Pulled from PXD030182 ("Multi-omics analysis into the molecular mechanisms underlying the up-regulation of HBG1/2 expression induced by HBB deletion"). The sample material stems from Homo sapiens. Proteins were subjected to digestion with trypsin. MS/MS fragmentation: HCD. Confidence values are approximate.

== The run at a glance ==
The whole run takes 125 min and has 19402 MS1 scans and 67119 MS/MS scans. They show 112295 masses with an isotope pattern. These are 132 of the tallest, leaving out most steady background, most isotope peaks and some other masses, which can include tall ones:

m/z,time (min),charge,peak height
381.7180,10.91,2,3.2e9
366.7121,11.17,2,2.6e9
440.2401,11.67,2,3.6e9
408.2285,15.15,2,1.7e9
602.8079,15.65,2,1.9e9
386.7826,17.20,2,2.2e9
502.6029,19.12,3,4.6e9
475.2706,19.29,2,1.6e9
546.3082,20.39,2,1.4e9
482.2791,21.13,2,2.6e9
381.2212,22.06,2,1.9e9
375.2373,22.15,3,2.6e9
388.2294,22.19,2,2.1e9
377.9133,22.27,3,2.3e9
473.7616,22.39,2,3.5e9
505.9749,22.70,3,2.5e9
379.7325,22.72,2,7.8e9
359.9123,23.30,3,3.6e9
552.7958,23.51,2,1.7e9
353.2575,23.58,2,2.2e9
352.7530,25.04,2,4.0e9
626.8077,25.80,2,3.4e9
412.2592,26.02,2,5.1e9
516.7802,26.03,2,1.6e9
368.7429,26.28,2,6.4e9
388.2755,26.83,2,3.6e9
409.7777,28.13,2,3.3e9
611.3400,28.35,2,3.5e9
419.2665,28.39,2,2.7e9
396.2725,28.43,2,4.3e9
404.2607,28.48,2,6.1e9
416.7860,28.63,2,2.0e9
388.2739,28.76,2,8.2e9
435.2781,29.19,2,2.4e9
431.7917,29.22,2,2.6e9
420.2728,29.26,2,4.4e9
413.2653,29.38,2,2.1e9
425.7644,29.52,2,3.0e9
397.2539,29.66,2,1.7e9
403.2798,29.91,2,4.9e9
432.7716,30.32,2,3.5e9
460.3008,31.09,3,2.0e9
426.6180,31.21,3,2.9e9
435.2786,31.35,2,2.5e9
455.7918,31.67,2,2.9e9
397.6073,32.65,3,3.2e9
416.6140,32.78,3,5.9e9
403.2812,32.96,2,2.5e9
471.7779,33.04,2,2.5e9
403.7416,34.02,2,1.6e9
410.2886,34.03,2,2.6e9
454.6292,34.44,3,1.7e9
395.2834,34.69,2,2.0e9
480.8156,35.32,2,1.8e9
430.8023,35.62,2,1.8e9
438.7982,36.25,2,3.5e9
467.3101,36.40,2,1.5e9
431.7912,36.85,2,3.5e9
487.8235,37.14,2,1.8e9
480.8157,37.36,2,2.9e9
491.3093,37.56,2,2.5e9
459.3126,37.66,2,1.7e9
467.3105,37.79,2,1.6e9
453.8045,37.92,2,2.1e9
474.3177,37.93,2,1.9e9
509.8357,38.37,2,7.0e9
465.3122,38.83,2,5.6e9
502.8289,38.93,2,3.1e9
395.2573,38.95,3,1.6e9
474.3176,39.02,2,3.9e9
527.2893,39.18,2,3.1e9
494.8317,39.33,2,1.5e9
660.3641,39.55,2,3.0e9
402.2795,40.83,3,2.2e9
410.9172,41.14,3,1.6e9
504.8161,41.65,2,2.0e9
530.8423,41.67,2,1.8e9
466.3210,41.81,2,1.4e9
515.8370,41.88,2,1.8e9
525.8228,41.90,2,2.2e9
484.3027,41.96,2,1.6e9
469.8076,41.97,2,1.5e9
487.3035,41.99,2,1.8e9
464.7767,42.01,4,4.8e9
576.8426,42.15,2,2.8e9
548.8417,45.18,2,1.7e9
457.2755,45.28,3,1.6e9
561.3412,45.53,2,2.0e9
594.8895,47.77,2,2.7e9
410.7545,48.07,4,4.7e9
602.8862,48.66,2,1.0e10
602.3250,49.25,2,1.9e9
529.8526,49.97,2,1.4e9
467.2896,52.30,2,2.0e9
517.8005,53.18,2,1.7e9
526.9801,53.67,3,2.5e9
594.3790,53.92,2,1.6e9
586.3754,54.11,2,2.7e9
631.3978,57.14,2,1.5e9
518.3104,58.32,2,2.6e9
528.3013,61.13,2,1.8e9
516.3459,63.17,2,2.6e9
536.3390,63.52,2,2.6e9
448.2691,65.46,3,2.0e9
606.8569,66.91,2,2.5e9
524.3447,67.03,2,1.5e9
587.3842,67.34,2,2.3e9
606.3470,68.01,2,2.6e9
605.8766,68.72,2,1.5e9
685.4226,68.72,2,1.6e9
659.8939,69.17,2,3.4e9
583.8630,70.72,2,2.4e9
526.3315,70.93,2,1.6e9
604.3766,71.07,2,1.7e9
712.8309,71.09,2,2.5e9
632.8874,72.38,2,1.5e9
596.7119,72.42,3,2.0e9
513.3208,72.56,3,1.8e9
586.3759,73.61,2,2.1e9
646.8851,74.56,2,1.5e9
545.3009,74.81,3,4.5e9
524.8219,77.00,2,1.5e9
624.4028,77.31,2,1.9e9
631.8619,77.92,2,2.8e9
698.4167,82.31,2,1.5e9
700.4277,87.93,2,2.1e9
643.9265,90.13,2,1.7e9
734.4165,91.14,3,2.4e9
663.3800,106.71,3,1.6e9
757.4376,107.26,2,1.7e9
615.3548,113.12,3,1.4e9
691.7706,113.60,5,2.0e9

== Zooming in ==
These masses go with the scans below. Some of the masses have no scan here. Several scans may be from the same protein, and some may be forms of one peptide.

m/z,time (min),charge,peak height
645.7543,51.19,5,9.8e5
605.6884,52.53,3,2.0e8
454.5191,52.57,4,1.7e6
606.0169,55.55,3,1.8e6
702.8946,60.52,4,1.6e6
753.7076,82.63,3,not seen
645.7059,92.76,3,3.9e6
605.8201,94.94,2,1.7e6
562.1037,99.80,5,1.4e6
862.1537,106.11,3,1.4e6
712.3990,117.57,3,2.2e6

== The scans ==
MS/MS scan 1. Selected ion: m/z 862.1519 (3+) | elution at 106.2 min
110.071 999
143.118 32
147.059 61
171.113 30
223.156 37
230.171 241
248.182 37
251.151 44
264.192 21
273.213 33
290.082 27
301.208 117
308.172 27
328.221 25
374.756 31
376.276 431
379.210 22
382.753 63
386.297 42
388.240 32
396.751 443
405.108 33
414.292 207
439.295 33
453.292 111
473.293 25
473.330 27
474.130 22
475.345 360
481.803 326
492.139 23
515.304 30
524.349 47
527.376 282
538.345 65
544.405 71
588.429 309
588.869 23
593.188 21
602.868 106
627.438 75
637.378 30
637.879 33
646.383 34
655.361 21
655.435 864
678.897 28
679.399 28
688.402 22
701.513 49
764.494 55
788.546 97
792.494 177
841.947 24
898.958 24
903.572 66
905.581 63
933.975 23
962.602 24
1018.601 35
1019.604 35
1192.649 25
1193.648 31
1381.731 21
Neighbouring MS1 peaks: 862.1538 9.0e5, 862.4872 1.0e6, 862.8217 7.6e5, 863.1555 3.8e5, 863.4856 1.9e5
Peak identities: immonium H = 110.071, b4+ = 655.435, b5++ = 396.751, y1+ = 376.276, y2+ = 475.345, b7++ = 481.803, y3+ = 588.429, b3+ = 527.376, tag ion = 230.171, b2+ = 414.292, b5+ = 792.494, b1+ = 301.208, b6++ = 453.292, b9++ = 602.868, y5+ = 788.546, a4+ = 627.438, y6+ = 903.572, b8++ = 538.345, b6+ = 905.581, a5+ = 764.494, y4+ = 701.513, internal-HL = 251.151, a2+ = 386.297, internal-HL-CO = 223.156, y7+ iso1 = 1019.604, y7+ = 1018.601, b10++ = 646.383, a1+ = 273.213, b10-H2O++ iso1 = 637.879, internal-C[+71.0371]DD = 405.108, internal-LG-CO = 143.118, b5-NH3++ = 388.240, y8+ iso1 = 1193.648, b10-H2O++ = 637.378, internal-LG = 171.113, internal-C[+71.0371]D = 290.082, internal-HLG = 308.172, y8+ = 1192.649, b7-NH3++ = 473.293, b14++ = 898.958, b7+ = 962.602, internal-C[+71.0371]DDS = 492.139, internal-LQH = 379.210
Best match: [+229.1629]-AILQHLGLESTC[+71.0371]DDSIIVK[+229.1629], probable, 90%

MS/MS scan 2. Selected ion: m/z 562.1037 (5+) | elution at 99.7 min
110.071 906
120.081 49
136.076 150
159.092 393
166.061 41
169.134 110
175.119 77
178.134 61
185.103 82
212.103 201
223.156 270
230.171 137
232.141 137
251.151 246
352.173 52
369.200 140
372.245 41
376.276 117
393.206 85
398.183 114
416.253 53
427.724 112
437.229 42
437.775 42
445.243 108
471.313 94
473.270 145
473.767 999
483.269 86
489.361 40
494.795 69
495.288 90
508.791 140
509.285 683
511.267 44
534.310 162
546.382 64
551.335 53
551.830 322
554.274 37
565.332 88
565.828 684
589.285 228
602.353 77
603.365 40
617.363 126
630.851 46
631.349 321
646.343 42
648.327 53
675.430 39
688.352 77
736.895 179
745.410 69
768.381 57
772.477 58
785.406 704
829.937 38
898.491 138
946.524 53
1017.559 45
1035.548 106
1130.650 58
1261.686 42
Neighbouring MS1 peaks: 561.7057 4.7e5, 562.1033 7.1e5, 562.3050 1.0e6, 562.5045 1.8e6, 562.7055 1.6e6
Peak identities: b4++ = 473.767, immonium H = 110.071, y7+ = 785.406, b6++ = 565.828, b5++ = 509.285, immonium W = 159.092, b7++ = 631.349, internal-LH-CO = 223.156, internal-LH = 251.151, y5+ = 589.285, internal-PN = 212.103, b9++ = 736.895, immonium Y = 136.076, y3+ = 369.200, y8+ = 898.491, y2+ = 232.141, tag ion = 230.171, internal-PNW = 398.183, y9+ = 1035.548, y7++ = 393.206, y3++ = 185.103, y1+ = 175.119, y6+ = 688.352, b6+ = 1130.650, y7-NH3+ = 768.381, b4+ = 946.524, internal-PNWLH = 648.327, b3++ = 416.253, y3-NH3+ = 352.173, b5+ = 1017.559, internal-PNWL = 511.267, b7+ = 1261.686, internal-WLH = 437.229, b10++ = 829.937, internal-PVGYH = 554.274
Best match: (+229.16)-DK(+229.16)EN(+0.98)ALMPNWLHLPVGYHGR, secure, 99%

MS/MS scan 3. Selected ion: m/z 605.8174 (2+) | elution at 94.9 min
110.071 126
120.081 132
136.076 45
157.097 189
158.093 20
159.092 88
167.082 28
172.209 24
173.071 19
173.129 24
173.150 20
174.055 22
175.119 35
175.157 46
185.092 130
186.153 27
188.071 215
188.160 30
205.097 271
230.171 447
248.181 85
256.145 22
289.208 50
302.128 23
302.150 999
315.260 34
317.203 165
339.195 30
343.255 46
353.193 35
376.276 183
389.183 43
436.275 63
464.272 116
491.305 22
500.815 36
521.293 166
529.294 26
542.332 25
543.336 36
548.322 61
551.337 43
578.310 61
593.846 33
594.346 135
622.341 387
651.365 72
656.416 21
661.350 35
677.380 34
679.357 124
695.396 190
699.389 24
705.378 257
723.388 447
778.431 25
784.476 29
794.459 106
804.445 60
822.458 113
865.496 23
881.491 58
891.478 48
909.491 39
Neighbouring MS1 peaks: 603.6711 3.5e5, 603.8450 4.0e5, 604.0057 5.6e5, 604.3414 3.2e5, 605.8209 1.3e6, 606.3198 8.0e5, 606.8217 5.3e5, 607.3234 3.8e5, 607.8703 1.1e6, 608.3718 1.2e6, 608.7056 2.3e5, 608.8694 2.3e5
Peak identities: y2+ = 302.150, tag ion = 230.171, b5+ = 723.388, b4+ = 622.341, y1+ = 205.097, b5-H2O+ = 705.378, a5+ = 695.396, internal-SP-CO = 157.097, b3+ = 521.293, b1+ = 317.203, a4+ = 594.346, immonium F = 120.081, internal-SP = 185.092, b2+ = 464.272, b6+ = 822.458, a6+ = 794.459, immonium W = 159.092, a2+ = 436.275, b6-H2O+ = 804.445, a7+ = 881.491, a1+ = 289.208, b7-H2O+ = 891.478, y3+ = 389.183, b7+ = 909.491, internal-SP-H2O = 167.082
Best match: (+229.16)-SFGTTVSPW, secure, 99%

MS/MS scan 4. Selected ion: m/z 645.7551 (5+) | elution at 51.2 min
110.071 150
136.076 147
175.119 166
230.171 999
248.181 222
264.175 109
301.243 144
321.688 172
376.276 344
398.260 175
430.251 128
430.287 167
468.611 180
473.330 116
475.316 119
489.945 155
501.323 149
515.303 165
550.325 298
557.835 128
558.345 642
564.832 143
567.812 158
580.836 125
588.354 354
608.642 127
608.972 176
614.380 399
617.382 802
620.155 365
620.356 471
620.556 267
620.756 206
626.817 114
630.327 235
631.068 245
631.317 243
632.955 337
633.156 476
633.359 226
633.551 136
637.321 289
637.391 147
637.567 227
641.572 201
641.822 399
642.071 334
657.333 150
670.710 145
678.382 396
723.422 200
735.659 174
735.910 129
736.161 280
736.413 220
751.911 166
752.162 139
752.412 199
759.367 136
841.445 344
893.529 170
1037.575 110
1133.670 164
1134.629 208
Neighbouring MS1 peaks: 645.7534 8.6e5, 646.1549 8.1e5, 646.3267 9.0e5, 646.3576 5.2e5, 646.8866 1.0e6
Peak identities: tag ion = 230.171, precursor-CH4SO^5 iso1 = 633.156, y4+ = 678.382, y1+ = 376.276, y5+ = 841.445, precursor-CH4SO^5 = 632.955, y2+ = 550.325, precursor-CH4SO^5 iso2 = 633.359, y8+ = 1134.629, y8++ = 567.812, immonium Y = 136.076, y7+ = 1037.575
Best match: [+229.1629]-RPM[+15.9949]GQM[+15.9949]K[+229.1629]PDDSK[+229.1629]PPVYGAC[+71.0371]K[+229.1629], probable, 90%

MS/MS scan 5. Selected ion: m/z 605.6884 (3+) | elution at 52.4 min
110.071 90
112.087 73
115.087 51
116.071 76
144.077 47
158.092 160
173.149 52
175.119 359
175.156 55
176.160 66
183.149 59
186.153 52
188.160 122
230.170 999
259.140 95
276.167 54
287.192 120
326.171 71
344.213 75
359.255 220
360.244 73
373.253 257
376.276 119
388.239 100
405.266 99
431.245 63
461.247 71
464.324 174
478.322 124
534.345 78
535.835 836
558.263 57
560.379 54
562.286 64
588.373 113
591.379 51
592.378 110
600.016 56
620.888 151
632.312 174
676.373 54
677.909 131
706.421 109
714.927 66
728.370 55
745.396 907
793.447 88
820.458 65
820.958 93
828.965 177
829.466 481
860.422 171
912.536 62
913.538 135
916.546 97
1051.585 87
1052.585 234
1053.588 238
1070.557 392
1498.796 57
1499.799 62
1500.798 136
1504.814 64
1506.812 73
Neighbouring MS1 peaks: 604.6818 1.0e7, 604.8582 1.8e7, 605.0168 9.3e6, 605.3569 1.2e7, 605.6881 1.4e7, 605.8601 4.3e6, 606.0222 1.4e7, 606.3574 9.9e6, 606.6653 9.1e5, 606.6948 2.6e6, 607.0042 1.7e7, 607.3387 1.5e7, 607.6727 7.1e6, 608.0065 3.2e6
Peak identities: tag ion = 230.170, y7+ = 745.396, b6++ = 535.835, y10+ = 1070.557, y1+ = 175.119, b3++ = 373.253, y6+ = 632.312, y8+ = 860.422, y1-NH3+ = 158.092, b8++ = 620.888, b9++ = 677.909, b5++ = 478.322, b1+ = 287.192, b7++ = 592.378, b10++ = 706.421, b2+ = 388.239, y2-NH3+ = 259.140, a2+ = 360.244, immonium R-NH3 = 112.087, internal-PID = 326.171, y4+ = 461.247, y5-NH3+ = 558.263, precursor-NH3+++ = 600.016, y7-NH3+ = 728.370, y2+ = 276.167
Best match: (+229.16)-GTK(+229.16)PIDLGNGQTR, secure, 99%

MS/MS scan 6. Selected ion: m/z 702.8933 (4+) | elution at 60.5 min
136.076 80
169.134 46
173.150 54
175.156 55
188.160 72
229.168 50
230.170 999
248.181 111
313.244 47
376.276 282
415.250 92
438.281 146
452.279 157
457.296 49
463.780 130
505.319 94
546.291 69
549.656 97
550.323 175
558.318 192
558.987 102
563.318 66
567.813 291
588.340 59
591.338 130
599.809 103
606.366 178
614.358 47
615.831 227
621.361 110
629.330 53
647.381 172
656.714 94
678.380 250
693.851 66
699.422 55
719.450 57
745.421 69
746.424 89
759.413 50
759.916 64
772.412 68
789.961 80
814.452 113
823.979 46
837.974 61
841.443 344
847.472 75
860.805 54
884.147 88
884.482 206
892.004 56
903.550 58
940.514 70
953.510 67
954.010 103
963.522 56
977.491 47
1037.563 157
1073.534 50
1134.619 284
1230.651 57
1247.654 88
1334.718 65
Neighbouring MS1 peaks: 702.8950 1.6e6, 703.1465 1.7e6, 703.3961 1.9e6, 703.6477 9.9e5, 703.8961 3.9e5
Relative to scan 4, this peptide measures about 416.20 Da lighter. Shared peaks include that scan's y1+, y2+, y4+, y5+, y7+, y8+ and y8++.
Peak identities: tag ion = 230.170, y5+ = 841.443, y8++ = 567.813, y8+ = 1134.619, y1+ = 376.276, y4+ = 678.380, b7++ = 615.831, b6++ = 558.318, y2+ = 550.323, b4++ = 452.279, y7+ = 1037.563, b10+++ = 591.338, y3+ = 621.361, y13++ iso1 = 954.010, b9+++ = 558.987, b12+++ = 656.714, b2+ = 415.250, immonium Y = 136.076, y10++ = 789.961, y11++ = 847.472, y6+ = 940.514, b3+ = 546.291, y13++ = 953.510, b9++ = 837.974, b4+ = 903.550, b7+ = 1230.651
Best match: [+229.1629]-GQMK[+229.1629]PDDSK[+229.1629]PPVYGAC[+71.0371]K[+229.1629], probable, 90%

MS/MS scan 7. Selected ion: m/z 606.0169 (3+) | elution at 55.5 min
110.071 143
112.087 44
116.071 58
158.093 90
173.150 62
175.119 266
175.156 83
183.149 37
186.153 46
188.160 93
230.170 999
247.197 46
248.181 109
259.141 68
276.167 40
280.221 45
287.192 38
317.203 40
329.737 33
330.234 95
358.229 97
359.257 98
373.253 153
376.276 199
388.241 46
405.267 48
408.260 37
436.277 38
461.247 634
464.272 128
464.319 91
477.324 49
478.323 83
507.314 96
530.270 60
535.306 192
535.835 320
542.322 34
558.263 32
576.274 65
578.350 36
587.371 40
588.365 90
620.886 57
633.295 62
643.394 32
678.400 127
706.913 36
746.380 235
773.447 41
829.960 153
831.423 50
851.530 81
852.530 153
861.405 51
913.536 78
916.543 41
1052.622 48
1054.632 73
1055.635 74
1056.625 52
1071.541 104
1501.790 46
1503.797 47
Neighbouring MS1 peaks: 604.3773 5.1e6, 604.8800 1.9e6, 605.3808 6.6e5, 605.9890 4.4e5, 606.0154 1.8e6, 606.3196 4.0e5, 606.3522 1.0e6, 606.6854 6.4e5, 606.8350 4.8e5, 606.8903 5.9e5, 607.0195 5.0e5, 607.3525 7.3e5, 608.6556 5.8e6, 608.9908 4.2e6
Compared with scan 5, the neutral mass is about 0.99 Da heavier. Recurring here: that scan's b2+, b3++, b5++, b6++, b8++, y1+, y2+ and y4+. Shifted by that mass, divided by the ion's charge: scan 5's b9++ to 678.400, b10++ to 706.913, y6+ to 633.295, y7+ to 746.380, y8+ to 861.405.
Peak identities: tag ion = 230.170, y4+ = 461.247, b6++ = 535.835, y1+ = 175.119, y7+ = 746.380, b3++ = 373.253, b9++ = 678.400, y10+ = 1071.541, y1-NH3+ = 158.093, b5++ = 478.323, y2-NH3+ = 259.141, y5+ = 576.274, y6+ = 633.295, b8++ = 620.886, y8+ = 861.405, b2+ = 388.241, immonium R-NH3 = 112.087, y2+ = 276.167, b1+ = 287.192, b10++ = 706.913, y5-H2O+ = 558.263
Best match: (+229.16)-GTK(+229.16)PIDLGN(+0.98)GQTR, secure, 99%

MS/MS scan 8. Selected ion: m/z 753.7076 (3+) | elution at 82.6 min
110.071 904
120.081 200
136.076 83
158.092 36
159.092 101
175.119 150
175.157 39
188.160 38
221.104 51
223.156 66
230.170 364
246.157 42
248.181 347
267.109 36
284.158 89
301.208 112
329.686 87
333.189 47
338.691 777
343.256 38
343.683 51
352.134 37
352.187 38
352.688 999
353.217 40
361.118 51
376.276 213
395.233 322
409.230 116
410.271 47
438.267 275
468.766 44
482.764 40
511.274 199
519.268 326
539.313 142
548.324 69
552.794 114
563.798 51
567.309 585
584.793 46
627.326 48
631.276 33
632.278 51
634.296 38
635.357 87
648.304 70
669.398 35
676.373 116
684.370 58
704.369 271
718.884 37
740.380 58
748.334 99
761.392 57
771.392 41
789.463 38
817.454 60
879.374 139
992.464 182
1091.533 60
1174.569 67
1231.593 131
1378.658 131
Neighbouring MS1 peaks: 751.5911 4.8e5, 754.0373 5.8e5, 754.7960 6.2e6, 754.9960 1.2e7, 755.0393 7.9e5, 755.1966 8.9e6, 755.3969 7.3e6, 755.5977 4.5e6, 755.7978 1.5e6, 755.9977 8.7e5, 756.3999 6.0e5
Peak identities: b4++ = 352.688, immonium H = 110.071, b3+ = 567.309, tag ion = 230.170, y4+ = 519.268, b2+ = 438.267, b4+ = 704.369, immonium F = 120.081, b7++ = 511.274, y8+ = 992.464, y1+ = 175.119, a3+ = 539.313, y7+ = 879.374, y11-CH4SO+ = 1231.593, y12-CH4SO+ = 1378.658, a4+ = 676.373, b5++ = 409.230, b1+ = 301.208, immonium W = 159.092, y6+ = 748.334, b3++ = 284.158, y11++ = 648.304, y10-CH4SO+ = 1174.569, y9+ = 1091.533, b5+ = 817.454, internal-MND = 361.118, b4-H2O++ = 343.683, a2+ = 410.271, y3+ = 333.189, b8++ = 584.793, y2+ = 246.157, b6++ = 482.764, y5+ = 634.296, a5+ = 789.463, internal-FGM(+15.99) = 352.134, internal-HE = 267.109, y1-NH3+ = 158.092
Best match: (+229.16)-AHEHIFGM(+15.99)VLMNDWSAR, secure, 99%

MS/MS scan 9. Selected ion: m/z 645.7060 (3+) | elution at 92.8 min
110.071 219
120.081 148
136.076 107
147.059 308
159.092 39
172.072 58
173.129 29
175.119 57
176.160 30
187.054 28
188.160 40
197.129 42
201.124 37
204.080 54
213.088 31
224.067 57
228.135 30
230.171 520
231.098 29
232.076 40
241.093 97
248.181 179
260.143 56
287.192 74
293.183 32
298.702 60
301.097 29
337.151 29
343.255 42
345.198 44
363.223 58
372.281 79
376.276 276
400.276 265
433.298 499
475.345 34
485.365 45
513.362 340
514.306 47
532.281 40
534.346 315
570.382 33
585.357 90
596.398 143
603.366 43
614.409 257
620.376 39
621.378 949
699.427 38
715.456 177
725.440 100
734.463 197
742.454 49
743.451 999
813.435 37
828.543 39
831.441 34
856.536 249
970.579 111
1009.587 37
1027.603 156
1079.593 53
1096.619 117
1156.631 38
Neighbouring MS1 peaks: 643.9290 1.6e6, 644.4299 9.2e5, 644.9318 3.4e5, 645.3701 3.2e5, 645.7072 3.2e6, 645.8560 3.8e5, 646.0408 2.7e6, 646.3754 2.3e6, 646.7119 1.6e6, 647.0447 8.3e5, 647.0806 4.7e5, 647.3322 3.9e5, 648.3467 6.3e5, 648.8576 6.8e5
Peak identities: b5+ = 743.451, y4+ = 621.378, tag ion = 230.171, y2+ = 433.298, b3+ = 513.362, y3+ = 534.346, y1+ = 376.276, b2+ = 400.276, b4+ = 614.409, b6+ = 856.536, y5+ = 734.463, a5+ = 715.456, b8+ = 1027.603, b4-H2O+ = 596.398, b7+ = 970.579, b5-H2O+ = 725.440, a2+ = 372.281, b1+ = 287.192, internal-NG = 172.072, internal-GC[+71.0371]-CO = 204.080, a3+ = 485.365, y4-H2O+ = 603.366, internal-GC[+71.0371] = 232.076, a6+ = 828.543, b8-H2O+ = 1009.587, internal-IS = 201.124, internal-TE-H2O = 213.088, internal-IN = 228.135, internal-IS-CO = 173.129, internal-TE = 231.098
Best match: [+229.1629]-GIITEINGC[+71.0371]ISTGK[+229.1629], probable, 90%

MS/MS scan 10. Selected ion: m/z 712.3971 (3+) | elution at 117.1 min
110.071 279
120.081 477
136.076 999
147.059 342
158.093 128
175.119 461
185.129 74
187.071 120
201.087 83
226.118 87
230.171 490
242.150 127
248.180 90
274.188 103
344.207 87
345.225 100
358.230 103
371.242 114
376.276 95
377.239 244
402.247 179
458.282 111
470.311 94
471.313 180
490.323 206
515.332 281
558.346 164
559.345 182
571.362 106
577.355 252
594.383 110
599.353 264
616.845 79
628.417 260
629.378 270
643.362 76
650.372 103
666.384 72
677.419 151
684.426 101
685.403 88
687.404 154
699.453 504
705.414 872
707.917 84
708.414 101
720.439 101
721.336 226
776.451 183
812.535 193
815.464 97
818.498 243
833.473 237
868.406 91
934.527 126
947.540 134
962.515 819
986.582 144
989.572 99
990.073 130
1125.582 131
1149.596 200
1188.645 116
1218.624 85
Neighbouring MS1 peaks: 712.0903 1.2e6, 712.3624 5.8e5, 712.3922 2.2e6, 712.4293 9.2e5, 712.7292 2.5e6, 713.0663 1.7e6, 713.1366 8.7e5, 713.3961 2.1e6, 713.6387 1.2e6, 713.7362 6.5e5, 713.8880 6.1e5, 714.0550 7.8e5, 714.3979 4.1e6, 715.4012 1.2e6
Peak identities: b4+ = 705.414, y6+ = 699.453, tag ion = 230.171, immonium F = 120.081, y1+ = 175.119, y4+ = 515.332, y5+ = 628.417, b3+ = 577.355, b1+ = 377.239, b5+ = 818.498, b2+ = 490.323, b8+ = 1149.596, y7+ = 812.535, b3-H2O+ = 559.345, y3+ = 402.247, b4-H2O+ = 687.404, a4+ = 677.419, y8+ = 986.582, b6+ = 947.540, y1-NH3+ = 158.093, internal-QI = 242.150, y10+ = 1188.645, y2+ = 274.188, internal-LA = 185.129
Best match: [+229.1629]-FLSQIESDC[+71.0371]LALLQVR, probable, 90%

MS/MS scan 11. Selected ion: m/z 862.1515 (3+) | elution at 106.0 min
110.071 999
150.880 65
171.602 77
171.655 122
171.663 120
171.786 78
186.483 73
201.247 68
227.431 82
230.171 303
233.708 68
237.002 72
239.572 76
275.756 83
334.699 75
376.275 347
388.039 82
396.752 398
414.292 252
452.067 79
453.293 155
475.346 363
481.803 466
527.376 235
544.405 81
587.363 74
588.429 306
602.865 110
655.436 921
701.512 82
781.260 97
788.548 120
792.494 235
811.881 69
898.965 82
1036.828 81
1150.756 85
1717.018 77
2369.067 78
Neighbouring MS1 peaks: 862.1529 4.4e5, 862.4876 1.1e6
Same precursor as scan 1 and at about the same time. Recurring here: scan 1's b7++, b9++, b14++, y1+, y2+, y3+, y4+ and y5+.
Peak identities: immonium H = 110.071, b4+ = 655.436, b7++ = 481.803, b5++ = 396.752, y2+ = 475.346, y1+ = 376.275, y3+ = 588.429, tag ion = 230.171, b2+ = 414.292, b5+ = 792.494, b3+ = 527.376, b6++ = 453.293, y5+ = 788.548, b9++ = 602.865, y4+ = 701.512, b14++ = 898.965
Best match: [+229.1629]-AILQHLGLESTC[+71.0371]DDSIIVK[+229.1629], probable, 90%

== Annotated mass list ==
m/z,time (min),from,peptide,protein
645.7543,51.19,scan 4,[+229.1629]-RPM[+15.9949]GQM[+15.9949]K[+229.1629]PDDSK[+229.1629]PPVYGAC[+71.0371]K[+229.1629],FAH
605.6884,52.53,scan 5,(+229.16)-GTK(+229.16)PIDLGNGQTR,FAH
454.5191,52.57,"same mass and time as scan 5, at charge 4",(+229.16)-GTK(+229.16)PIDLGNGQTR,FAH
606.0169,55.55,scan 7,(+229.16)-GTK(+229.16)PIDLGN(+0.98)GQTR,FAH
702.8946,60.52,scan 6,[+229.1629]-GQMK[+229.1629]PDDSK[+229.1629]PPVYGAC[+71.0371]K[+229.1629],FAH
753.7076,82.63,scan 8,(+229.16)-AHEHIFGM(+15.99)VLMNDWSAR,FAH
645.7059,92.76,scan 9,[+229.1629]-GIITEINGC[+71.0371]ISTGK[+229.1629],RIOK1
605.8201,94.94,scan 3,(+229.16)-SFGTTVSPW,FAH
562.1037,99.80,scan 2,(+229.16)-DK(+229.16)EN(+0.98)ALMPNWLHLPVGYHGR,FAH
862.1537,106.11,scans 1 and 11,[+229.1629]-AILQHLGLESTC[+71.0371]DDSIIVK[+229.1629],HK2
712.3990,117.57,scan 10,[+229.1629]-FLSQIESDC[+71.0371]LALLQVR,HK2

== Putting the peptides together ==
- Scans 1, 10 and 11: 2 peptides of Hexokinase-2 (HK2, P52789). These scans cover residues 786-820 of its 917 residues.
- Scans 2, 3, 4, 5, 6, 7 and 8: 6 peptides of Fumarylacetoacetase (FAH, P16930). These scans cover residues 143-162, 175-194, 221-237, 254-262 and 369-381 of its 419 residues.